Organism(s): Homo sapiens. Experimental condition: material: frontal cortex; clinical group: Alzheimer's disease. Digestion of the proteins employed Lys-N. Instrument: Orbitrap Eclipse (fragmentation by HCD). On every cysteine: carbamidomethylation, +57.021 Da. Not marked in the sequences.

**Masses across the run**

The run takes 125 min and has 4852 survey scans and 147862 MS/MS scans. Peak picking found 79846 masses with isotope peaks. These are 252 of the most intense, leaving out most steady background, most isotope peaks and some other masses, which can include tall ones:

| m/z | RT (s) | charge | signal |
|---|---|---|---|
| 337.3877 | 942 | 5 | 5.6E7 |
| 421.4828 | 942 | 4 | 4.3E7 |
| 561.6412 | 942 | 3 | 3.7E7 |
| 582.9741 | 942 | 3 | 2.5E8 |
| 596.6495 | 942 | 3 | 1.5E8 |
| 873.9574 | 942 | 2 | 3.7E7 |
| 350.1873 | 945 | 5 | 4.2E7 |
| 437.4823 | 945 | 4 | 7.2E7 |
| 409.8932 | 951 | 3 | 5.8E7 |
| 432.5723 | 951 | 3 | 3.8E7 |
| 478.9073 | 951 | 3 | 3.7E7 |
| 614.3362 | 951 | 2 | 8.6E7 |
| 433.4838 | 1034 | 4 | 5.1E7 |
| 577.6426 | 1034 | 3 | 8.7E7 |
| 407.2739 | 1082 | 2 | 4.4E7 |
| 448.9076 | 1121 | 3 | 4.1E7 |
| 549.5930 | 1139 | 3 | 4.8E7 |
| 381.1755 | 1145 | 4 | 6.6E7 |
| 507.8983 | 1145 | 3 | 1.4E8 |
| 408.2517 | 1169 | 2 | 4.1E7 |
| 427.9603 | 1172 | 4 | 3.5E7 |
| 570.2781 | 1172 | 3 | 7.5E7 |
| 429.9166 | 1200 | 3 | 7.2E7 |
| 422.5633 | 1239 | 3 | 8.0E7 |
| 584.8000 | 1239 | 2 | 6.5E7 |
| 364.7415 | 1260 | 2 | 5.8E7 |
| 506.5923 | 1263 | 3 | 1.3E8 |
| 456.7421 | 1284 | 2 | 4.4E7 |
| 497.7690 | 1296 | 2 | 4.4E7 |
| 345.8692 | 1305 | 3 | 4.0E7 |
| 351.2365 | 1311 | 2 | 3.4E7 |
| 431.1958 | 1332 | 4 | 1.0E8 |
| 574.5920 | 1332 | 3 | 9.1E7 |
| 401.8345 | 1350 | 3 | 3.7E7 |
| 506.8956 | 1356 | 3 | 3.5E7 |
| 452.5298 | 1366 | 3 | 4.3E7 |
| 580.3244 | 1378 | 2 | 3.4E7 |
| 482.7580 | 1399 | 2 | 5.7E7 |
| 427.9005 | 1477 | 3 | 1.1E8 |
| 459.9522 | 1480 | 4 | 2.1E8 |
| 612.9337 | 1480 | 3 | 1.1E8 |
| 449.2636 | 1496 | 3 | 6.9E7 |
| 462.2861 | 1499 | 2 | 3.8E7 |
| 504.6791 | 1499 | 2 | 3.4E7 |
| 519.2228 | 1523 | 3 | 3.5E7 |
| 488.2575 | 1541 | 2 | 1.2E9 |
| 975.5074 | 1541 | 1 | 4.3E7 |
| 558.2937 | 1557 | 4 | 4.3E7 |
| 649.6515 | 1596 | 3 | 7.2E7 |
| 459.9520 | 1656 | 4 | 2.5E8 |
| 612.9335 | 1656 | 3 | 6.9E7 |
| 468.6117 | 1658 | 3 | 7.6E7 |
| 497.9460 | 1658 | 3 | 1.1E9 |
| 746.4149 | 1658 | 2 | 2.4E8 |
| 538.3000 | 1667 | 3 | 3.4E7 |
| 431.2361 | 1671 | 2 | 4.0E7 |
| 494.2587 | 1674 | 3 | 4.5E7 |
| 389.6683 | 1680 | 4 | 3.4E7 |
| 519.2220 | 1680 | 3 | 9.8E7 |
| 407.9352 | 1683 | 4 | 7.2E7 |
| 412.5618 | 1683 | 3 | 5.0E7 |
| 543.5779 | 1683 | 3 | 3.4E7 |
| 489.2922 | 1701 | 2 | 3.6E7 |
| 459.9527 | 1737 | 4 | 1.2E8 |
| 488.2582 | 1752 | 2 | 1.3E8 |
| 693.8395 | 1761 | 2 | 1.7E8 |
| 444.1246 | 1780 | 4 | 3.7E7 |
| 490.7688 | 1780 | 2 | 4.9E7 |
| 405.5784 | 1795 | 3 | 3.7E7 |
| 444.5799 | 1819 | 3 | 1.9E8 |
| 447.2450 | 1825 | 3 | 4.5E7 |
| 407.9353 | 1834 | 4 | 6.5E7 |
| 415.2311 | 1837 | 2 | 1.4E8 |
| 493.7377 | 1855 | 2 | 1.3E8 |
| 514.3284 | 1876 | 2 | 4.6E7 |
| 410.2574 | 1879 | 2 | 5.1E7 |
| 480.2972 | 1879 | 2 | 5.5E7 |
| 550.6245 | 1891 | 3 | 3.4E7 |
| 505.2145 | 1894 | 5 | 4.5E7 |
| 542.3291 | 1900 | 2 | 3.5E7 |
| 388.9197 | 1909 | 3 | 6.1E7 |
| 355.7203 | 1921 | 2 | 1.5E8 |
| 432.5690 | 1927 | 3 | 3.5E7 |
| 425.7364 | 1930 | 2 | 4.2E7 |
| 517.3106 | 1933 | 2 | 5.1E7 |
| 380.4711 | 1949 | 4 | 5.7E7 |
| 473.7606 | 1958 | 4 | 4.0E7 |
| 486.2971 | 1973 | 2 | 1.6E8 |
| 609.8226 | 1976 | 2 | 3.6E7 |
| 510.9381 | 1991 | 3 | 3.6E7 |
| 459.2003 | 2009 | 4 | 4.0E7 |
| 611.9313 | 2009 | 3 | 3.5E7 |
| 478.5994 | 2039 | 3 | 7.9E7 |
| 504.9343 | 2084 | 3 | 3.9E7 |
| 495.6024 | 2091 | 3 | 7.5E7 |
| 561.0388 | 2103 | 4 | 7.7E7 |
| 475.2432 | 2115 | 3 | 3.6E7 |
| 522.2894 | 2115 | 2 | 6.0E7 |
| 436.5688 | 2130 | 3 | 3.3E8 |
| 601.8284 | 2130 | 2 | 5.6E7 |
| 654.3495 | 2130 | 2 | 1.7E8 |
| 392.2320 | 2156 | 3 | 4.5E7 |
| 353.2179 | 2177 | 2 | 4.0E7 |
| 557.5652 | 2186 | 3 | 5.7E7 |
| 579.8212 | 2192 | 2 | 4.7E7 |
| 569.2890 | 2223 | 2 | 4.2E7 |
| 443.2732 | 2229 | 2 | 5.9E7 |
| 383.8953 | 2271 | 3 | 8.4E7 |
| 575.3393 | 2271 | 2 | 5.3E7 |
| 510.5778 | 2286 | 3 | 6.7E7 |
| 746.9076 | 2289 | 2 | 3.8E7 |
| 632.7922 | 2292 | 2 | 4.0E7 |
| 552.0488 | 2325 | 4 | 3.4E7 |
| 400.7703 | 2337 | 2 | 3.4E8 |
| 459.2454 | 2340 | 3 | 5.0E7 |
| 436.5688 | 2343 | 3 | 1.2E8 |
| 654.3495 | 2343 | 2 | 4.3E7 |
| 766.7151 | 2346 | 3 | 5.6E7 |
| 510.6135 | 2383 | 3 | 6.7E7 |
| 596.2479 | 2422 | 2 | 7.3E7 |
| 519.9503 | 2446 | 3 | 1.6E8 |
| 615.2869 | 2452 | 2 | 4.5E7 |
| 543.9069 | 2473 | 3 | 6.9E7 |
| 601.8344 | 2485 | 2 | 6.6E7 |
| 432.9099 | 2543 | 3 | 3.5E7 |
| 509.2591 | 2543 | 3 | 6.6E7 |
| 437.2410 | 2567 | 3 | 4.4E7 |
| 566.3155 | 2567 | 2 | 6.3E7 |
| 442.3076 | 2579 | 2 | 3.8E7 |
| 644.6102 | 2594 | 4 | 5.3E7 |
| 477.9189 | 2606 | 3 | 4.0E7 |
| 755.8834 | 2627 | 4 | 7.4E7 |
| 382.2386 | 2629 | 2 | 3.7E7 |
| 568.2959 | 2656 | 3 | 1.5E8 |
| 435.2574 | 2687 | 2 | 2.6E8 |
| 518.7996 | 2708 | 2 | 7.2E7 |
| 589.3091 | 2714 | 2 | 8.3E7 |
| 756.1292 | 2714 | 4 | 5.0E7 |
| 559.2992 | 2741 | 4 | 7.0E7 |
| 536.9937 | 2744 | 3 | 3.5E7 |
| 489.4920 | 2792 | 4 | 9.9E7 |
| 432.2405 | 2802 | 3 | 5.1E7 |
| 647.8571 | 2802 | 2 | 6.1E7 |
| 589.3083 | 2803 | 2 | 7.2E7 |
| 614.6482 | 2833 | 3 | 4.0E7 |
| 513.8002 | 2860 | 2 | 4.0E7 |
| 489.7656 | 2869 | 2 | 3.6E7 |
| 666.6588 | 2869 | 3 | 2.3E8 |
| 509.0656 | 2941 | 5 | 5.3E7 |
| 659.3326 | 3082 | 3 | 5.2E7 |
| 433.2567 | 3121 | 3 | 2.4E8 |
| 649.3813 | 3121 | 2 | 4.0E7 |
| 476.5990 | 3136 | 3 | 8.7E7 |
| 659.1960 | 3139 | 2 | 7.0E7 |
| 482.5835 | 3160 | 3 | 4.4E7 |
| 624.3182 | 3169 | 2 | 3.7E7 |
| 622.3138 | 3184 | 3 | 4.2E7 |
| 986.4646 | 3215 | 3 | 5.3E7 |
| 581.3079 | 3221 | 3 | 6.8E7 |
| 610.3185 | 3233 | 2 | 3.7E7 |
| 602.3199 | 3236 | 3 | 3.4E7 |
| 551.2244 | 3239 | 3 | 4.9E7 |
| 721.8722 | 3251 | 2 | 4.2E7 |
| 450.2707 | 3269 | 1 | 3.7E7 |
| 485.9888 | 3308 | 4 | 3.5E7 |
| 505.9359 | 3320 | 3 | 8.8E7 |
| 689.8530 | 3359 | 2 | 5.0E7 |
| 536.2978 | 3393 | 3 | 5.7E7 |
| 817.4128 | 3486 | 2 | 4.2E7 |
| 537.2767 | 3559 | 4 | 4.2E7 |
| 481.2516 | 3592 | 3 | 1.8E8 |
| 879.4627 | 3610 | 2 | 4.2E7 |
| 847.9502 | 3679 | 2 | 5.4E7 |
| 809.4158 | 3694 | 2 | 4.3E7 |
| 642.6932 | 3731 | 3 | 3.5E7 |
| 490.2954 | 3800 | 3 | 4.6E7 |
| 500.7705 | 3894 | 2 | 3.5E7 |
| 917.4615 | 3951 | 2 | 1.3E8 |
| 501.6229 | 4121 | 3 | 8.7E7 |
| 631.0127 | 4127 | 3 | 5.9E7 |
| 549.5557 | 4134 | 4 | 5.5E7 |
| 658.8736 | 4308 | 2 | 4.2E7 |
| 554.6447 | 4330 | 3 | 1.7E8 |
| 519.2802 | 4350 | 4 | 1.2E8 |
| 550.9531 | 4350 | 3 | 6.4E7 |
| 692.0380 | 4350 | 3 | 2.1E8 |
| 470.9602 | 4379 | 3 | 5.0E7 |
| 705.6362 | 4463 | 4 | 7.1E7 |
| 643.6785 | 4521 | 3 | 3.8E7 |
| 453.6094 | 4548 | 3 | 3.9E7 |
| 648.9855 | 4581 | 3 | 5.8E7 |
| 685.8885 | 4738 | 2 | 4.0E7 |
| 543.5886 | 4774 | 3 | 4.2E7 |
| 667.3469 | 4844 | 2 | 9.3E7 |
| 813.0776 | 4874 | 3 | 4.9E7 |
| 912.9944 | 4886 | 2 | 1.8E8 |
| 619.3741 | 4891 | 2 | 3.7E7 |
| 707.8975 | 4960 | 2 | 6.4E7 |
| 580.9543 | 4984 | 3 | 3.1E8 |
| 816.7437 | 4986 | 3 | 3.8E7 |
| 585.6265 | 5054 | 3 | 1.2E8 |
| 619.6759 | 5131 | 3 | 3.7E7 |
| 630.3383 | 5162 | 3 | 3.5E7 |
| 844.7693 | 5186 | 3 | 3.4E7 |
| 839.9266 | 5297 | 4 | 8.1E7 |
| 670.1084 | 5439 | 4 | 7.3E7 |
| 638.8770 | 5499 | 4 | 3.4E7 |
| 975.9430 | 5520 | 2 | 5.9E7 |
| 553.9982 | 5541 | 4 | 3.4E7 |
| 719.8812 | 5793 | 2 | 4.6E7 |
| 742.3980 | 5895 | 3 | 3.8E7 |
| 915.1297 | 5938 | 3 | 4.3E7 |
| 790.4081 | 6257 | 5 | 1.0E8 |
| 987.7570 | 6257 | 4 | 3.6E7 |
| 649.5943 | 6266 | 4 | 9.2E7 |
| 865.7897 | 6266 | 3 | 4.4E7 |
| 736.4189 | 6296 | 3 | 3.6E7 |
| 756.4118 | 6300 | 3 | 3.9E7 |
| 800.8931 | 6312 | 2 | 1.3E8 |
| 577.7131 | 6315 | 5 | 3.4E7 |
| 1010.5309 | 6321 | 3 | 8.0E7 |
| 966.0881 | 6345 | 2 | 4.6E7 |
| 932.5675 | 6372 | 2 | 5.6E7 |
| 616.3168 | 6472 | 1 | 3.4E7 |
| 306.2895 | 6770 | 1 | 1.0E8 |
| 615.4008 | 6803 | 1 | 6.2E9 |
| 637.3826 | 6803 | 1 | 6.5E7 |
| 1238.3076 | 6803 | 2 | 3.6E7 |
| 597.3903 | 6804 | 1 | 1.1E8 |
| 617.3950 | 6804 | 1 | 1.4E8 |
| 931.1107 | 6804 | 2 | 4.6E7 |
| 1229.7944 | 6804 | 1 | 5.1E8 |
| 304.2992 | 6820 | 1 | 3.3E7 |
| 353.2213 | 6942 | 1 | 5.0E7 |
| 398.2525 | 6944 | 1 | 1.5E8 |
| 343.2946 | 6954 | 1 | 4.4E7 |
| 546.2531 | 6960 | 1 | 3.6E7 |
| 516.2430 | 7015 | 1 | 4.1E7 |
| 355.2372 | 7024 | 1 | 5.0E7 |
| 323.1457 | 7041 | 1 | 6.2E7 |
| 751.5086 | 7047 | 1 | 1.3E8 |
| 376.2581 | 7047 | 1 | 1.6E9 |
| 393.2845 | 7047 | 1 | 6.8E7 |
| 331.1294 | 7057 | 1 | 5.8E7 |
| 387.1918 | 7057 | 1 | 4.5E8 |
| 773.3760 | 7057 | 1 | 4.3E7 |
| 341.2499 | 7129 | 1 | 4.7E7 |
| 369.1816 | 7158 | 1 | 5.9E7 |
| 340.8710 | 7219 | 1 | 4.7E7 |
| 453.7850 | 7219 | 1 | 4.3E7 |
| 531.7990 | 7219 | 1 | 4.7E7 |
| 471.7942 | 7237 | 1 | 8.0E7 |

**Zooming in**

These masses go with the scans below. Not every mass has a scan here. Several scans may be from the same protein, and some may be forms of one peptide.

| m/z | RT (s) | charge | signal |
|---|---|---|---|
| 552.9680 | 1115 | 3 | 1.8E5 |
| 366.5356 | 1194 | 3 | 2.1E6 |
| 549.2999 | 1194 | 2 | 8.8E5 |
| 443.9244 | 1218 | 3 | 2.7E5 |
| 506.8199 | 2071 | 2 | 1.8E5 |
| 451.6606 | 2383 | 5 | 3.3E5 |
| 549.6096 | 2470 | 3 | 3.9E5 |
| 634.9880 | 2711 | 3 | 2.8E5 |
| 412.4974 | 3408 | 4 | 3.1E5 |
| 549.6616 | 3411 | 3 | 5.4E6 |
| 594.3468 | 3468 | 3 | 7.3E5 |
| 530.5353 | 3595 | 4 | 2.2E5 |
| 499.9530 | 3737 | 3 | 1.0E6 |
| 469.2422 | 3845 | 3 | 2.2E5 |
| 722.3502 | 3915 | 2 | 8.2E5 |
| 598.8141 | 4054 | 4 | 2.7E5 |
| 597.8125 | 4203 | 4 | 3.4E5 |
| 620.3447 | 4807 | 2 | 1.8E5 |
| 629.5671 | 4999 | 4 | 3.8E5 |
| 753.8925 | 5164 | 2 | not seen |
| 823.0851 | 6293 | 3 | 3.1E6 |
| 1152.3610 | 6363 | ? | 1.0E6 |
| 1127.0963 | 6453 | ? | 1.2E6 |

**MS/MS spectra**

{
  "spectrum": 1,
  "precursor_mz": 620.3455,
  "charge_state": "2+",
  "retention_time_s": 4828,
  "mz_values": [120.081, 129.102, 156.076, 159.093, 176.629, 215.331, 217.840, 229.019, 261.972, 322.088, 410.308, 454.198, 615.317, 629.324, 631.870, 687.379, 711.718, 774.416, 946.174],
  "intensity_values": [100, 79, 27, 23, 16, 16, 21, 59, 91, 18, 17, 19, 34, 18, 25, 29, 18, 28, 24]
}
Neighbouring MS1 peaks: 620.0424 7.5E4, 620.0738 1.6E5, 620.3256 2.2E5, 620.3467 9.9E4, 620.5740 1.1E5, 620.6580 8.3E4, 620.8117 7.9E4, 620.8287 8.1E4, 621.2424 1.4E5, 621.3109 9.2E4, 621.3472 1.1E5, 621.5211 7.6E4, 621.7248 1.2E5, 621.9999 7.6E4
Peptide: unassigned

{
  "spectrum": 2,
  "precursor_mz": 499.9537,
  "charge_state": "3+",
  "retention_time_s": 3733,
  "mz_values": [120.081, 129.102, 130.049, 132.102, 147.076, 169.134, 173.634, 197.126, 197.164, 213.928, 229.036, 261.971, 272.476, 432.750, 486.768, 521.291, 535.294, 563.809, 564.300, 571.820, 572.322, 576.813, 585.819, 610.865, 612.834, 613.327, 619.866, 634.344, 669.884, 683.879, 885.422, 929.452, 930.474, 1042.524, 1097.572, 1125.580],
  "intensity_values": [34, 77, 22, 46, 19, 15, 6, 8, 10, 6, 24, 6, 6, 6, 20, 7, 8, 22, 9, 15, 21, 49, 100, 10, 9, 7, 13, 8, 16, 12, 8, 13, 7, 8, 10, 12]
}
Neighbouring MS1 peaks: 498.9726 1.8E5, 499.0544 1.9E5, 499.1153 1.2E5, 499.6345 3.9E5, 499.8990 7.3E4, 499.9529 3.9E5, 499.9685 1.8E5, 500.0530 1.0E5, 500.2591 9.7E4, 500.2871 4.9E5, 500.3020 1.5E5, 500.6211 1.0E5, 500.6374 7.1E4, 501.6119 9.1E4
Peptide: KIGGVTERMPTPVI [good, 90%]
From: Fumarate hydratase, mitochondrial (FH, P07954)
What each peak is: 585.819 b11++, 576.813 b11-H2O++, 132.102 y1, 572.322 y10++ isotope, 486.768 b9++, 571.820 y10++, 683.879 b13++, 634.344 b12++, 535.294 b10++

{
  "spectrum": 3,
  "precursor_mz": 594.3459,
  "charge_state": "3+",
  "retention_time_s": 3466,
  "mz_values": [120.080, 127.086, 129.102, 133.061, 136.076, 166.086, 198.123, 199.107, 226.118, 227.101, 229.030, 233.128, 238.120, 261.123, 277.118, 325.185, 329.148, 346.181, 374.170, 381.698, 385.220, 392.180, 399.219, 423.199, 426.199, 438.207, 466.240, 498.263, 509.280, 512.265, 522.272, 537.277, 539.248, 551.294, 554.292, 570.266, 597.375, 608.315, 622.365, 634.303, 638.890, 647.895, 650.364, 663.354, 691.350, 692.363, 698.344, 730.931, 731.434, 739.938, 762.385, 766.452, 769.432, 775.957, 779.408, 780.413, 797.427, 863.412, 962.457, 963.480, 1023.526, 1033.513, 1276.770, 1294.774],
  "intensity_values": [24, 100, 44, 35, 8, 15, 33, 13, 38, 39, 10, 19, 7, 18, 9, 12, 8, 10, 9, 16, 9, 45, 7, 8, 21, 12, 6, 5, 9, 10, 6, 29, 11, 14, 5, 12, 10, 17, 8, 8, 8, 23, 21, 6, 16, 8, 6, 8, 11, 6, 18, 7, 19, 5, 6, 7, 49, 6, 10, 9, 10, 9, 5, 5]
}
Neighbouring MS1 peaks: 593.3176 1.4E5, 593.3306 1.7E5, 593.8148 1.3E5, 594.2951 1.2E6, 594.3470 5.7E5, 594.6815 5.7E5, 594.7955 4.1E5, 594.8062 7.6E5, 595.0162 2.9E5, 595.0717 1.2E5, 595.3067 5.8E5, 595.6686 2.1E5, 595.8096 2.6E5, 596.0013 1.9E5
Peptide: KLQPTRAALTLTPSAVN [good, 90%]
From: Iron-sulfur cluster assembly 1 homolog, mitochondrial (ISCA1, Q9BUE6)
What each peak is: 133.061 y1, 647.895 b12++, 731.434 b14-H2O++ isotope, 597.375 b11++, 638.890 b12-H2O++, 730.931 b14-H2O++, 766.452 b15-H2O++, 739.938 b14++, 1294.774 b12, 1276.770 b12-H2O

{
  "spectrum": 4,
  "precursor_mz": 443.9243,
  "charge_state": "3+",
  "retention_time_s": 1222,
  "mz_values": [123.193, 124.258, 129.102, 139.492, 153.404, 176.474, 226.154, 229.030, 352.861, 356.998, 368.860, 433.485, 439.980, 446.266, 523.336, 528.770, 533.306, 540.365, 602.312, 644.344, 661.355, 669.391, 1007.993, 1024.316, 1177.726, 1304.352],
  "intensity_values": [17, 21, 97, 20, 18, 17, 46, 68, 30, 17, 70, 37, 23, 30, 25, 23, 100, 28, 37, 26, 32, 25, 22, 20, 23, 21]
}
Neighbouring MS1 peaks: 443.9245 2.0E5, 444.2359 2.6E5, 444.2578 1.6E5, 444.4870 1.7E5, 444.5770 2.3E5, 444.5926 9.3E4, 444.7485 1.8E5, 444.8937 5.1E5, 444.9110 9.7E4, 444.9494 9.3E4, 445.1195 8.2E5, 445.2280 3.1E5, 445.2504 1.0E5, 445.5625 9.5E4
Peptide: KRIAAEQSSRLA [good, 90%]
From: Isoform 2 of Dolichyl-diphosphooligosaccharide--protein glycosyltransferase subunit 2 (RPN2, P04844-2)
What each peak is: 533.306 y5, 661.355 y6, 446.266 y4, 540.365 b5, 644.344 y6-NH3, 523.336 b5-NH3

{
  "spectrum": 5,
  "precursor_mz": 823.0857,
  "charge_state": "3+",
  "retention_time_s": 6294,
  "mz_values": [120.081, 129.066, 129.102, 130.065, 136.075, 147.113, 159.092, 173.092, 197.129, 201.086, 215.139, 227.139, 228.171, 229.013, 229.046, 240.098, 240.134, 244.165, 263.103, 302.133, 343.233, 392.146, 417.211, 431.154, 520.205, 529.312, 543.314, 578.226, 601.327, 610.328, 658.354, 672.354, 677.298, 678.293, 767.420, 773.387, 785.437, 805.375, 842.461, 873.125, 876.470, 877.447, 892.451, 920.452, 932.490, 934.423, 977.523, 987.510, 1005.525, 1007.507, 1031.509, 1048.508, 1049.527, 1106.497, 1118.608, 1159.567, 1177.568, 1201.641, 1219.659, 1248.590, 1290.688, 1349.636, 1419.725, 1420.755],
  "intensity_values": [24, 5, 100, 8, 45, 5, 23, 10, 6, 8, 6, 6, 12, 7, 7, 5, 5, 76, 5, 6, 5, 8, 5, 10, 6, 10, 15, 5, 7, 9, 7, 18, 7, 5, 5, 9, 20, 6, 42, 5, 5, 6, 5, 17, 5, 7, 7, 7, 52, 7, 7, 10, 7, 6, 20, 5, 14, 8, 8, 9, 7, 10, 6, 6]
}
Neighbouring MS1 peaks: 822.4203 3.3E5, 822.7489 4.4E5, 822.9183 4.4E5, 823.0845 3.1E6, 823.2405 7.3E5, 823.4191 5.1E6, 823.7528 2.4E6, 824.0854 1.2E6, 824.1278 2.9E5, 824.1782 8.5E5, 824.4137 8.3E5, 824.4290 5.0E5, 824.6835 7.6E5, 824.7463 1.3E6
Peptide: KETAIELGYLTAEQFDEWVKP [firm, 99%]
From: Fumarate hydratase, mitochondrial (FH, P07954)
What each peak is: 244.165 y2, 1005.525 b9, 136.075 immonium Y, 842.461 b8, 120.081 immonium F, 159.092 immonium W, 785.437 b7, 1118.608 b10, 672.354 b6, 920.452 y7, 543.314 b5, 228.171 int. VK, 1349.636 y11, 529.312 y4, 173.092 int. TA, 1048.508 y8, 431.154 int. DEW, 773.387 y6, 1248.590 y10, 610.328 b11++, 201.086 int. AE, 1219.659 b11, 1201.641 b11-H2O, 392.146 int. FDE, 601.327 b11-H2O++, 658.354 y5, 987.510 b9-H2O, 977.523 a9, 1290.688 b12, 197.129 int. LT-H2O, 1419.725 b13, 302.133 int. ETA, 520.205 int. EQFD, 215.139 int. LT, 227.139 y2-NH3, 343.233 y3, 578.226 int. FDEW, 263.103 int. FD, 240.134 b2-H2O, 767.420 b7-H2O

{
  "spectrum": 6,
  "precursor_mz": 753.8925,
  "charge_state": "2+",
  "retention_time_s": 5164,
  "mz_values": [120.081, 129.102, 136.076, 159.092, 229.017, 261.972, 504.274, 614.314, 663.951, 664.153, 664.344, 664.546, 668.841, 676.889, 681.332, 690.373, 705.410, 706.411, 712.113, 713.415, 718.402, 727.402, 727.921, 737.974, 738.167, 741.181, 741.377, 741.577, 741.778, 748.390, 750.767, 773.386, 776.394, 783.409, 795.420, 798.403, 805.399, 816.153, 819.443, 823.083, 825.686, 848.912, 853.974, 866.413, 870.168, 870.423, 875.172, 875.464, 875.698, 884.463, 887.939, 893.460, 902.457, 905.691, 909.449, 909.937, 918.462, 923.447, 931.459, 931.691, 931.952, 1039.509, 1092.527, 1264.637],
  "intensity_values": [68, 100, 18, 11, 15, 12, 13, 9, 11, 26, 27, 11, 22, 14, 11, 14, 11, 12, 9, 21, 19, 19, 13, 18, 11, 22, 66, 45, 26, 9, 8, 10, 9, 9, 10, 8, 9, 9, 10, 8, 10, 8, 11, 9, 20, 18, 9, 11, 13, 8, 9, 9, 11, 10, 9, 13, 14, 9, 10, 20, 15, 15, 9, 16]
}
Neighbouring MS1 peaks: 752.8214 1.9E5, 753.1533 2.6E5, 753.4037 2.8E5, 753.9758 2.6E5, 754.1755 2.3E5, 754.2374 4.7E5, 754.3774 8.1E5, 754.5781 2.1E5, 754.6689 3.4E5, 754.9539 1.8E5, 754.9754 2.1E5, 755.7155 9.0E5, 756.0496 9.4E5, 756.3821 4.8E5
Peptide: unidentified

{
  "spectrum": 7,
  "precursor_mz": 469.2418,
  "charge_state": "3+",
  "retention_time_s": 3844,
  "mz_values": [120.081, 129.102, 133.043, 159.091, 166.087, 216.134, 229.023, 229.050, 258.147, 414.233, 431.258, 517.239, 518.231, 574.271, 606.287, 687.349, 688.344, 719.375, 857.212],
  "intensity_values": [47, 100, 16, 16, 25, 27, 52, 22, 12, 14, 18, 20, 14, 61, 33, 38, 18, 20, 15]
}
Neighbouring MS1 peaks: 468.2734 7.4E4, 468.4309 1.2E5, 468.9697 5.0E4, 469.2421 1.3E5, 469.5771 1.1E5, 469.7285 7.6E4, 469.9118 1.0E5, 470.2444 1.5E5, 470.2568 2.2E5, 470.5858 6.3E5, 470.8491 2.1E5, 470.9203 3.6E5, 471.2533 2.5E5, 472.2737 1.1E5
Peptide: KAVDCLLDSKWA [good, 90%]
From: Translocation protein SEC62 (SEC62, Q99442)
What each peak is: 574.271 b5, 687.349 b6, 606.287 y5, 517.239 int. DSKW, 719.375 y6, 133.043 immonium C(cam), 159.091 immonium W, 414.233 b4

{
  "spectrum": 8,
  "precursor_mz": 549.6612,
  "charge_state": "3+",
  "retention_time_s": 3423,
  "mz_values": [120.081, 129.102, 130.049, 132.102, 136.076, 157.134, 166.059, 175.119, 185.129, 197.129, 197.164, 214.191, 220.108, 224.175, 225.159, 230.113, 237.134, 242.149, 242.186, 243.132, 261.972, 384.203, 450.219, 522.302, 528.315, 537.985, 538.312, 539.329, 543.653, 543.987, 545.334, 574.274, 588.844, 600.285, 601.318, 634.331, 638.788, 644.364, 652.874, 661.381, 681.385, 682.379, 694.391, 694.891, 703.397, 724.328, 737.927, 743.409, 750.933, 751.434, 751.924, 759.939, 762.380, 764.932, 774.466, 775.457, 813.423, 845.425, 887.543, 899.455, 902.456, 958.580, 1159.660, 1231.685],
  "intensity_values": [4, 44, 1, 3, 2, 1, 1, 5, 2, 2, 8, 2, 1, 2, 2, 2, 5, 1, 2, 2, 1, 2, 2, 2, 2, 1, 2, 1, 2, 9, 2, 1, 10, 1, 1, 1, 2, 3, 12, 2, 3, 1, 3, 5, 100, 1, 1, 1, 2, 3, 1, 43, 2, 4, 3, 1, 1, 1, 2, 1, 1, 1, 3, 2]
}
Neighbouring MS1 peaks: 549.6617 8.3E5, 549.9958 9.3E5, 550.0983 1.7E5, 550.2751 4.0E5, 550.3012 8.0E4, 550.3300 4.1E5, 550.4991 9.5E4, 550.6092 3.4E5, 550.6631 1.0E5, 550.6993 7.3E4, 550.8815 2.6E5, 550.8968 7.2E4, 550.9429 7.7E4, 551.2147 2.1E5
Peptide: KITQSNAILRYIAR [firm, 99%]
From: Glutathione S-transferase Mu 3 (GSTM3, P21266) (or a close relative)
What each peak is: 703.397 y12++, 759.939 y13++, 652.874 y11++, 588.844 y10++, 543.987 p-NH3+++, 175.119 y1, 694.891 y12-H2O++ isotope, 694.391 y12-H2O++, 774.466 y6-NH3, 1159.660 y10-NH3, 751.434 y13-H2O++ isotope, 644.364 y11-NH3++, 543.653 p-H2O+++, 242.186 b2, 230.113 int. TQ, 224.175 b2-H2O, 136.076 immonium Y, 545.334 y9++, 750.933 y13-H2O++, 214.191 a2, 887.543 y7-NH3, 661.381 y5-NH3, 522.302 y4, 225.159 b2-NH3, 185.129 int. AI, 743.409 b7, 958.580 y8-NH3, 157.134 int. AI-CO

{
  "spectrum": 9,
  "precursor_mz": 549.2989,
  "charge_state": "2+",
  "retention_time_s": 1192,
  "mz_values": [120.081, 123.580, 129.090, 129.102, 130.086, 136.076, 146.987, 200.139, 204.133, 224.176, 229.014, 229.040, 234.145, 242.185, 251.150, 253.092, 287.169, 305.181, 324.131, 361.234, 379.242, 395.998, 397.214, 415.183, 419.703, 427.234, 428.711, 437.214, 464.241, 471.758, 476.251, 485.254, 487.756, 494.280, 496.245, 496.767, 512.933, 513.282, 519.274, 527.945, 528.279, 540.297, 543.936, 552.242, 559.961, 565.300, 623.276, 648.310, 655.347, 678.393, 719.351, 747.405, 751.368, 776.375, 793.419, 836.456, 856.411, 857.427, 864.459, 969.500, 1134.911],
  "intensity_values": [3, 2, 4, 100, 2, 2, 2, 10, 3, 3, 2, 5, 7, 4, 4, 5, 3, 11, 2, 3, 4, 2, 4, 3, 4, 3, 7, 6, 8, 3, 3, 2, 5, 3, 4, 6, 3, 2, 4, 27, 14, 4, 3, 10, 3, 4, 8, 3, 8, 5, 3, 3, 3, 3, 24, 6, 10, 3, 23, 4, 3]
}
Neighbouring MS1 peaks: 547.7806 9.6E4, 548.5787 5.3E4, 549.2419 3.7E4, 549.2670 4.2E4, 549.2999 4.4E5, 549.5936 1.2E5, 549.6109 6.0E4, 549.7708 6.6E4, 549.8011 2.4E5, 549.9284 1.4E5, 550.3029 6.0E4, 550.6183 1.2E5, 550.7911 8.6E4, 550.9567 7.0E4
Peptide: KLHDALDAKS [firm, 99%]
From: Fumarate hydratase, mitochondrial (FH, P07954)
What each peak is: 793.419 b7, 864.459 b8, 305.181 y3, 856.411 y8, 234.145 y2, 428.711 y8++, 437.214 int. LHDA, 678.393 b6, 242.185 b2, 397.214 b7++, 969.500 y9, 565.300 b5, 419.703 y8-H2O++, 540.297 p-H2O++, 379.242 b3, 476.251 y9-H2O++, 719.351 y7, 287.169 y3-H2O, 224.176 b2-H2O, 494.280 b4, 415.183 int. DALD, 361.234 b3-H2O, 324.131 int. HDA, 485.254 y9++

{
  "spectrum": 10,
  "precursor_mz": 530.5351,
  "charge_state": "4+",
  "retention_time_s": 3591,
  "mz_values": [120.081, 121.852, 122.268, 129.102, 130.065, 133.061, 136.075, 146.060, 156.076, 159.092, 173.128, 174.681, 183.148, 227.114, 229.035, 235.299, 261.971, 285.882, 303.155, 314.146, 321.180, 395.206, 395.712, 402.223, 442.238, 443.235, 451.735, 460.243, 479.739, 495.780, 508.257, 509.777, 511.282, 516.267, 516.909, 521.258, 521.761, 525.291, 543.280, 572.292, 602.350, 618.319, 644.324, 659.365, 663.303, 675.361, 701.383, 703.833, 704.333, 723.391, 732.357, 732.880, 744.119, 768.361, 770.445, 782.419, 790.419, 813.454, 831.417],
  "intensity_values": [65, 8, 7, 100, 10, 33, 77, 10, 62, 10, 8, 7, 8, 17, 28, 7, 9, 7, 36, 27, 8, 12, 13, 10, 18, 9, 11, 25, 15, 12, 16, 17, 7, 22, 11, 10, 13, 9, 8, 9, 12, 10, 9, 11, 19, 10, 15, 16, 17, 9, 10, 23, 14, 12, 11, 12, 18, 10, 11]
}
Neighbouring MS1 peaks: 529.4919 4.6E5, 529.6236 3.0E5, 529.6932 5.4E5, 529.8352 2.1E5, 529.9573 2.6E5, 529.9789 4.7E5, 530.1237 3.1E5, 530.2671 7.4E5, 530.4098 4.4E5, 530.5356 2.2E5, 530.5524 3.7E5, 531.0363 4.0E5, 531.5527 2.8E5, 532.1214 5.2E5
Peptide: none found

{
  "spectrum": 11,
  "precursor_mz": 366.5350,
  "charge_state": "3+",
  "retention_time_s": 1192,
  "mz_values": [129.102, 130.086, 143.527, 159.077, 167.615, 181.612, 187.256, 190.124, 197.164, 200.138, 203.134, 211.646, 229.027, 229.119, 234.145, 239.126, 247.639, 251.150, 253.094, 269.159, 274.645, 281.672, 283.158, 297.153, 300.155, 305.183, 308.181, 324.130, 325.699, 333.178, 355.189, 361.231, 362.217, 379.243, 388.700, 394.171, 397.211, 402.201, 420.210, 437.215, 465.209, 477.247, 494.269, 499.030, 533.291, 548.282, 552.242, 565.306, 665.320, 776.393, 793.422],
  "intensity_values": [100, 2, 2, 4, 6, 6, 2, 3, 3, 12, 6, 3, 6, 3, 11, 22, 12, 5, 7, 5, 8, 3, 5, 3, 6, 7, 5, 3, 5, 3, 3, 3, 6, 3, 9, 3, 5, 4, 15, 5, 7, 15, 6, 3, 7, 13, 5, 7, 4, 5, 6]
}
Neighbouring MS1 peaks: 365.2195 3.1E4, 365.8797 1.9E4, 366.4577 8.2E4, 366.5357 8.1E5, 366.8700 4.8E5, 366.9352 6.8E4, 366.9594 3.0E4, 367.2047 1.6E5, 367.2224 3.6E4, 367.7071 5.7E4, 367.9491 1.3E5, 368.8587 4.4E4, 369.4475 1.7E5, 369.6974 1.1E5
Same neutral mass as scan 9, in a different charge state and at about the same time. Recurring here: that scan's b3, b4, b5, b7, b7++, y2 and y3.
Peptide: KLHDALDAKS [firm, 99%]
From: Fumarate hydratase, mitochondrial (FH, P07954)
What each peak is: 239.126 b4-NH3++, 420.210 y4, 477.247 b4-NH3, 548.282 b5-NH3, 247.639 b4++, 200.138 int. AK, 234.145 y2, 388.700 b7-NH3++, 274.645 b5-NH3++, 305.183 y3, 565.306 b5, 533.291 y5, 253.094 int. HD, 181.612 b3-NH3++, 300.155 int. DAL, 793.422 b7, 494.269 b4, 362.217 b3-NH3, 437.215 int. LHDA, 776.393 b7-NH3, 283.158 b5++, 397.211 b7++, 251.150 int. LH, 402.201 y4-H2O, 361.231 b3-H2O, 379.243 b3, 229.119 int. LD, 324.130 int. HDA, 190.124 b3++

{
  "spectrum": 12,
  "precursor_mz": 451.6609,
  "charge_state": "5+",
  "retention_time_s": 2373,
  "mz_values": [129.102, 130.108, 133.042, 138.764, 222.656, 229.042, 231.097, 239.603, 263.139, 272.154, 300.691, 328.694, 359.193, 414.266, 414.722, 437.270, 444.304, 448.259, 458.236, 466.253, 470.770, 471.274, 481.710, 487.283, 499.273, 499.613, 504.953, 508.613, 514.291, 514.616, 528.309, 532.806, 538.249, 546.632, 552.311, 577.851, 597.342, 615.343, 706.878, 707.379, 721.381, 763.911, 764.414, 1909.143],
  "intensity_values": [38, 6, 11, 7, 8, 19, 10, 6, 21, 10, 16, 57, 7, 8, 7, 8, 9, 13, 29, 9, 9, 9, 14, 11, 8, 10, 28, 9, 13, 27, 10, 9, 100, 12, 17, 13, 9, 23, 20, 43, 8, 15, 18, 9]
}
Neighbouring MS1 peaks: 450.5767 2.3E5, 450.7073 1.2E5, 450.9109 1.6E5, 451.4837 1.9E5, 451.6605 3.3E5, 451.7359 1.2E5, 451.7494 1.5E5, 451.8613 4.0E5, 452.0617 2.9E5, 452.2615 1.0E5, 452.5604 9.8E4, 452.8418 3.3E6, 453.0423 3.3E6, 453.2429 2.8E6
Peptide: unknown

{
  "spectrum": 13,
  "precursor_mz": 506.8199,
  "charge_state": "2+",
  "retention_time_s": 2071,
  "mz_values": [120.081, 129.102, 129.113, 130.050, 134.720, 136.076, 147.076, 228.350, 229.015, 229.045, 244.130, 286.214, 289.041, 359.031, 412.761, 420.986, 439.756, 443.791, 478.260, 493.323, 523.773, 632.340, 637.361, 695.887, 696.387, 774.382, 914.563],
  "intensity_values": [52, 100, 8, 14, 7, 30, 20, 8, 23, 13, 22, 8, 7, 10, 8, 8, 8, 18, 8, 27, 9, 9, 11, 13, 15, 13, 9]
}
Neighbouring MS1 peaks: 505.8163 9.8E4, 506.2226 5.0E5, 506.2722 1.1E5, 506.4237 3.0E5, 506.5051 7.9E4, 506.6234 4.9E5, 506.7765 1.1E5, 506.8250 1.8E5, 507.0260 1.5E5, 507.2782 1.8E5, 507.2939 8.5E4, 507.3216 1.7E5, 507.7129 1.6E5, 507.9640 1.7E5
Peptide: unidentified

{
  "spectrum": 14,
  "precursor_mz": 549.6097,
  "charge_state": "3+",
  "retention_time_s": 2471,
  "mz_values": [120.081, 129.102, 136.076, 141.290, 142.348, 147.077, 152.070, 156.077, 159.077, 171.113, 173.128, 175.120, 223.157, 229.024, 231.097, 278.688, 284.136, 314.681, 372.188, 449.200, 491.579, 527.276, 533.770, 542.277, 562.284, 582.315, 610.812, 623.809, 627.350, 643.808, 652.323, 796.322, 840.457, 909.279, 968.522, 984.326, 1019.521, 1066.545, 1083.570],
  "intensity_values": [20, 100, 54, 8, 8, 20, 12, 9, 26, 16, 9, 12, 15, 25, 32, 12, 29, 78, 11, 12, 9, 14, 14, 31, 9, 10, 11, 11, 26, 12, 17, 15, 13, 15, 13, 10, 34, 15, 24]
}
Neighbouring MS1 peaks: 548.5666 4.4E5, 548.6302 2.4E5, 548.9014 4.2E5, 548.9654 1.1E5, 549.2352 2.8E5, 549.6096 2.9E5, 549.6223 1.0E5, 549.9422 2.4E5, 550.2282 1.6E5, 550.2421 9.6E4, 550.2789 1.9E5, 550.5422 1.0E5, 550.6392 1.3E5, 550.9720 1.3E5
Peptide: KRAAAEVNQDYGLDP [firm, 99%]
From: Fumarate hydratase, mitochondrial (FH, P07954)
What each peak is: 136.076 immonium Y, 231.097 y2, 542.277 b10++, 627.350 b6, 1083.570 b10, 652.323 b12++, 1066.545 b10-NH3, 533.770 b10-NH3++, 840.457 b8, 968.522 b9, 643.808 b12-NH3++, 449.200 int. DYGL, 623.809 b11++

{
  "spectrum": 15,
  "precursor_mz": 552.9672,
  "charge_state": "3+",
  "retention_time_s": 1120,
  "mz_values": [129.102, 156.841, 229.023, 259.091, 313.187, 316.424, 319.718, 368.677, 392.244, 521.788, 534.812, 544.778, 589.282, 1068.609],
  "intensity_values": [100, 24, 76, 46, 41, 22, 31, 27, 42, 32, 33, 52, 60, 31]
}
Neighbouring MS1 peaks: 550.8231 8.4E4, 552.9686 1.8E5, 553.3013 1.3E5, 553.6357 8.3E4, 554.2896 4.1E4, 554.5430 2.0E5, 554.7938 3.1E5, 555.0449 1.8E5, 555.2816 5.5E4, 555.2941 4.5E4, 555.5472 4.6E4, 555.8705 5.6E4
Peptide: KKRIQEVGEPSKEE [tentative, 60%]
From: Translocation protein SEC62 (SEC62, Q99442), if the peptide is right
What each peak is: 129.102 b2++, 589.282 y5, 259.091 y2-H2O, 392.244 b6++, 313.187 int. PSK, 534.812 b9++, 1068.609 b9

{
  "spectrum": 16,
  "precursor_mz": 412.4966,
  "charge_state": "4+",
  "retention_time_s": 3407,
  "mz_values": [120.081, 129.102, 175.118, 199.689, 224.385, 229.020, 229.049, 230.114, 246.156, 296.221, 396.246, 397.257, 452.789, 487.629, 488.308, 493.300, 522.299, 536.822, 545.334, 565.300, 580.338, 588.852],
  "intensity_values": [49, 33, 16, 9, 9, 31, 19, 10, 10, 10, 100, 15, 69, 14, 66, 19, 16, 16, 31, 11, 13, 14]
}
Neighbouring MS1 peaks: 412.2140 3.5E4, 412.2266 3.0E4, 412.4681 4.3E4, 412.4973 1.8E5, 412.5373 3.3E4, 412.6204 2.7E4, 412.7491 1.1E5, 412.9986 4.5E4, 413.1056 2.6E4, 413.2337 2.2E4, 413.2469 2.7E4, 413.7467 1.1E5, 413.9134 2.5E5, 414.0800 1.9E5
The same neutral mass as scan 8, at another charge and at about the same time. The peaks in common include that scan's y1, y4, y9++ and y10++.
Peptide: KITQSNAILRYIAR [firm, 99%]
From: Glutathione S-transferase Mu 3 (GSTM3, P21266) (or a close relative)
What each peak is: 396.246 y6++, 452.789 y7++, 488.308 y8++, 545.334 y9++, 175.118 y1, 522.299 y4, 536.822 y9-NH3++, 588.852 y10++, 580.338 y10-NH3++, 246.156 y2, 230.114 int. TQ

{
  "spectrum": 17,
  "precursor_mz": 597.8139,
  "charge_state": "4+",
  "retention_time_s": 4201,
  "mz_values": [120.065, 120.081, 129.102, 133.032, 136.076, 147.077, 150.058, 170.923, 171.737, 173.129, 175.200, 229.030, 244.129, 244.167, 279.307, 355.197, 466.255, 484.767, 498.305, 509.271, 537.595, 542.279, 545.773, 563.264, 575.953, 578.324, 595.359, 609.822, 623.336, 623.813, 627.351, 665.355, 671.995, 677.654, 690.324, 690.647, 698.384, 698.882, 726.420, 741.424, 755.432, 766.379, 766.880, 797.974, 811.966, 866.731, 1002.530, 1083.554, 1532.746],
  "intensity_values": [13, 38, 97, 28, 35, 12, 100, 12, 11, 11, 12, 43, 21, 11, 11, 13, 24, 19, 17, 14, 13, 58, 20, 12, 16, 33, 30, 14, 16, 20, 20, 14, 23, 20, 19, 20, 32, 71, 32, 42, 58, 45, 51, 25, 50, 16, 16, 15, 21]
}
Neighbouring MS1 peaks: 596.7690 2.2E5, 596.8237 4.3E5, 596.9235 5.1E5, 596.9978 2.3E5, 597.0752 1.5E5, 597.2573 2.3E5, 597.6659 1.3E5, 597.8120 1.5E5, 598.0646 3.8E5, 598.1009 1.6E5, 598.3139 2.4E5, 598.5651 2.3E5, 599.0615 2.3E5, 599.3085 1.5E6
Compared with scan 14, this peptide measures about 741.42 Da heavier. The peaks in common include that scan's b6, b10, b10++ and b11++.
Peptide: KRAAAEVNQDYGLDPKIANAIM [good, 90%]
From: Fumarate hydratase, mitochondrial (FH, P07954)
What each peak is: 150.058 y1, 542.279 b10++, 766.880 b14++ isotope, 766.379 b14++, 136.076 immonium Y, 726.420 b7, 595.359 int. PKIANA, 627.351 b6, 623.813 b11++, 484.767 b9++, 1083.554 b10

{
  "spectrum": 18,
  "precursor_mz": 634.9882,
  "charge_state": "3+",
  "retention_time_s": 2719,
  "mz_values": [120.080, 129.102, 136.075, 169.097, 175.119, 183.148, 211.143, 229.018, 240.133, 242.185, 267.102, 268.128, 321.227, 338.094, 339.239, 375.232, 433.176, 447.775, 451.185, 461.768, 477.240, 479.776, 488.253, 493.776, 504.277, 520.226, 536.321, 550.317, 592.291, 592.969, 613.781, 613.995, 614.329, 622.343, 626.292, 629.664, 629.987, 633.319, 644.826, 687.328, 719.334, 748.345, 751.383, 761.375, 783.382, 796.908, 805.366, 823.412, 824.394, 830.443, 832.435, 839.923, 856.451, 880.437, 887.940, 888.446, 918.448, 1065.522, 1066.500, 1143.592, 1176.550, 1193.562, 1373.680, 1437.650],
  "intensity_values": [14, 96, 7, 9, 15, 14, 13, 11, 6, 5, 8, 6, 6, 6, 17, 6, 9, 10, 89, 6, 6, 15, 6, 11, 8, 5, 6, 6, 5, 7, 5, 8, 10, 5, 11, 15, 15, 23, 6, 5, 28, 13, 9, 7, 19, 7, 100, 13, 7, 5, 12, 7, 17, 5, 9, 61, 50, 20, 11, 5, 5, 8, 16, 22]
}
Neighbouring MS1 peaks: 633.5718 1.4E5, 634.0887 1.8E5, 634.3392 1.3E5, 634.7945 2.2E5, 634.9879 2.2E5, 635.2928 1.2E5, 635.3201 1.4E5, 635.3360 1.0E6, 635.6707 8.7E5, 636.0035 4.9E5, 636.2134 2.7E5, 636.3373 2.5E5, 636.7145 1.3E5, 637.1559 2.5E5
Peptide: KELEDSLERISDQGQR [good, 90%]; KEMHEKISRMERDIT [speculative, 5%]
The fragments do not clearly separate these candidates.
From: Huntingtin-interacting protein 1 (HIP1, O00291)
What each peak is, taking the likeliest candidate: 175.119 y1, 823.412 y14++, 887.940 y15++, 488.253 y4, 240.133 b2-H2O, 644.826 y11++, 592.291 y15+++
Apparently also in the isolation window: KPIKPM(ox)QFLGDEETVR, charge 3, m/z 635.34; its peaks: 339.239 b3, 504.277 y4, 633.319 y5, 748.345 y6, 805.366 y7, 918.448 y8, 1065.522 y9

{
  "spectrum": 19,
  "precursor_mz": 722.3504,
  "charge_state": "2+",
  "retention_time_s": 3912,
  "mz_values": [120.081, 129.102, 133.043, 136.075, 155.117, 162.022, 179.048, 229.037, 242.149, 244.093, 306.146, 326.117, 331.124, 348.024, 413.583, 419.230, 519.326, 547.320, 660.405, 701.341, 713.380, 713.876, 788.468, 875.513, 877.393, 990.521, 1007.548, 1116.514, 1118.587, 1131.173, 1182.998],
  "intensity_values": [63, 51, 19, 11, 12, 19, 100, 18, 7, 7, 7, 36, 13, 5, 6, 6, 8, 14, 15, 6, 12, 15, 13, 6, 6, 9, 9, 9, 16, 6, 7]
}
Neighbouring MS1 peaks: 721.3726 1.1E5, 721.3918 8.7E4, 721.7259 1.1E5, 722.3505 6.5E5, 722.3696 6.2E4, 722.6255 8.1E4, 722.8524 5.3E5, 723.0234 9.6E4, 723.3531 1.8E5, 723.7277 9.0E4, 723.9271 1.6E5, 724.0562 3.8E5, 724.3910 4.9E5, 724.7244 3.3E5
Peptide: KIAAYLQSDQFC [firm, 99%]
From: Glutathione S-transferase Mu 3 (GSTM3, P21266)
What each peak is: 179.048 y1, 120.081 immonium F, 326.117 y2, 133.043 immonium C(cam), 1118.587 b10, 660.405 b6, 547.320 b5, 788.468 b7, 331.124 int. QSD, 136.075 immonium Y, 990.521 b9, 519.326 a5, 244.093 int. DQ, 306.146 int. AAY, 242.149 int. LQ, 419.230 int. IAAY, 875.513 b8

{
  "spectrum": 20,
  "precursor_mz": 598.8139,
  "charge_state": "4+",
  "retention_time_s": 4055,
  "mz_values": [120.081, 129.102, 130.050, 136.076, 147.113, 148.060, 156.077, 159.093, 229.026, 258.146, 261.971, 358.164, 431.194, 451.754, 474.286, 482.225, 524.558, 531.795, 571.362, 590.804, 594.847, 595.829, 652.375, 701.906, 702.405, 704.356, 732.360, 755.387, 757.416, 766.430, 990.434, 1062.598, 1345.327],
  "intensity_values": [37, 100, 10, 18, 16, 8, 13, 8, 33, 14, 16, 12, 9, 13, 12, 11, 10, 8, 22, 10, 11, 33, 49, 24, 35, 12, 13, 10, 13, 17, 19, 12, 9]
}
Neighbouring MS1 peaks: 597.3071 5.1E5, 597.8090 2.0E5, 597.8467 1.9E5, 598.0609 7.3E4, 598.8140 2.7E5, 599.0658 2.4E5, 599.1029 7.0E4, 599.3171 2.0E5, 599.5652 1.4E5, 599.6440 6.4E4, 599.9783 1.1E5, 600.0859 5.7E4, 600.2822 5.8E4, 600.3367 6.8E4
Peptide: KTKGDSDEEVIQDGVRVFIEK [good, 90%]
From: Iron-sulfur cluster assembly 1 homolog, mitochondrial (ISCA1, Q9BUE6)
What each peak is: 129.102 y1-H2O, 652.375 y11++, 120.081 immonium F, 702.405 y12++ isotope, 595.829 y10++, 701.906 y12++, 990.434 b9, 766.430 y13++, 147.113 y1, 258.146 y2-H2O, 757.416 y13-H2O++, 732.360 b7, 704.356 a7, 358.164 b7-NH3++, 474.286 y8++, 1062.598 y9, 755.387 y20+++, 431.194 b8++, 531.795 y9++

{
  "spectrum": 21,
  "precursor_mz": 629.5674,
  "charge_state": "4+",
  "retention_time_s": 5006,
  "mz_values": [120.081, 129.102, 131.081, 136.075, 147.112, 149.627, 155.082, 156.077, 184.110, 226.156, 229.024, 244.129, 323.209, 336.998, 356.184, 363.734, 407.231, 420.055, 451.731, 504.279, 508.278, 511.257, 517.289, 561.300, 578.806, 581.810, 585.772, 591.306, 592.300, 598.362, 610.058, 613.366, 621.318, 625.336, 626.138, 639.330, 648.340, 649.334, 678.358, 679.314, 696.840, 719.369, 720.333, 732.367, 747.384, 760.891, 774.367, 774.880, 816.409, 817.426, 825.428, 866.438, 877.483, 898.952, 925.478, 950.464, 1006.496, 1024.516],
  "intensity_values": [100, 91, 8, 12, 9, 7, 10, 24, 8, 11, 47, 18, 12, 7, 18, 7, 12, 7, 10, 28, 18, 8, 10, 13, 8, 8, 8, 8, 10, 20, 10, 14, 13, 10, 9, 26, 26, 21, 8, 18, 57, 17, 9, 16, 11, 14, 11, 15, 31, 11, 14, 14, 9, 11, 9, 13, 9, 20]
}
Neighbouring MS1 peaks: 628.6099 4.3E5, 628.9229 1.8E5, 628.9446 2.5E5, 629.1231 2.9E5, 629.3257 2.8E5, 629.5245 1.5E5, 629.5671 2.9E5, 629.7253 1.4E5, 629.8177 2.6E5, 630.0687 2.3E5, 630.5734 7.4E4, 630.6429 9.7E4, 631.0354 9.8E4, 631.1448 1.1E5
Peptide: KSSRSQLDLFDDVGTFASGPPKY [firm, 99%]
From: ADP-ribosylation factor GTPase-activating protein 2 (ARFGAP2, Q8N6H7)
What each peak is: 120.081 immonium F, 696.840 b12++, 816.409 b15-H2O++, 504.279 y4, 648.340 y6, 639.330 b11++, 1024.516 y10, 508.278 b9++, 244.129 y4-NH3++, 719.369 y7, 774.880 b14++, 866.438 y8, 561.300 y5, 950.464 y9-NH3, 407.231 y3, 136.075 immonium Y, 323.209 int. PPK, 226.156 int. PK, 898.952 b16++, 155.082 int. GP, 451.731 b8++, 1006.496 b19++, 581.810 b10++

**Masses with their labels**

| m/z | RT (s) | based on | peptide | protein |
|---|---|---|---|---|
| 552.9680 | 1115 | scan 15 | KKRIQEVGEPSKEE (uncertain) | SEC62, if the peptide is right |
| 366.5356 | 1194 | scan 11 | KLHDALDAKS | FH |
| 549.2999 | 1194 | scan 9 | KLHDALDAKS | FH |
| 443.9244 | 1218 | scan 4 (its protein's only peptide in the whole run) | KRIAAEQSSRLA | RPN2 (rests on one peptide) |
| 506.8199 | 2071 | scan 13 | no label | - |
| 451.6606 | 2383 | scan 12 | no label | - |
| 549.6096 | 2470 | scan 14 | KRAAAEVNQDYGLDP | FH |
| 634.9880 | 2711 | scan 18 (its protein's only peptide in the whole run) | KELEDSLERISDQGQR | HIP1 (rests on one peptide) |
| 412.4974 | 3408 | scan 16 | KITQSNAILRYIAR | GSTM3 (or a close relative) |
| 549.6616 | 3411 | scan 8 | KITQSNAILRYIAR | GSTM3 (or a close relative) |
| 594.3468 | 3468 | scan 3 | KLQPTRAALTLTPSAVN | ISCA1 |
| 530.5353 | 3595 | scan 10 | no label | - |
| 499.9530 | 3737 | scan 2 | KIGGVTERMPTPVI | FH |
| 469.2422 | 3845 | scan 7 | KAVDCLLDSKWA | SEC62 |
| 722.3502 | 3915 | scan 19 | KIAAYLQSDQFC | GSTM3 |
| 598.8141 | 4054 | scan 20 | KTKGDSDEEVIQDGVRVFIEK | ISCA1 |
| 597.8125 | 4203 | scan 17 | KRAAAEVNQDYGLDPKIANAIM | FH |
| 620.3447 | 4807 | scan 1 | no label | - |
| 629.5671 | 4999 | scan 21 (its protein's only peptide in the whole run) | KSSRSQLDLFDDVGTFASGPPKY | ARFGAP2 (rests on one peptide) |
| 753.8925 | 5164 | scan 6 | no label | - |
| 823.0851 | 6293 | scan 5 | KETAIELGYLTAEQFDEWVKP | FH |
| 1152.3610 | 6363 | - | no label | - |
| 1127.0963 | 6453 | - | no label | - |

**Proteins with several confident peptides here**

- Scans 2, 5, 9, 11, 14 and 17: 5 peptides of Fumarate hydratase, mitochondrial (FH, P07954). These scans cover residues 80-93, 100-121, 213-222 and 483-503 of its 510 residues.
- Scans 3 and 20: 2 peptides of Iron-sulfur cluster assembly 1 homolog, mitochondrial (ISCA1, Q9BUE6). These scans cover residues 17-33 and 68-88 of its 129 residues.
- Scans 8, 16 and 19: 2 peptides of Glutathione S-transferase Mu 3 (GSTM3, P21266). These scans cover residues 73-86 and 197-208 of its 225 residues. 1 of the peptides could also come from a close relative.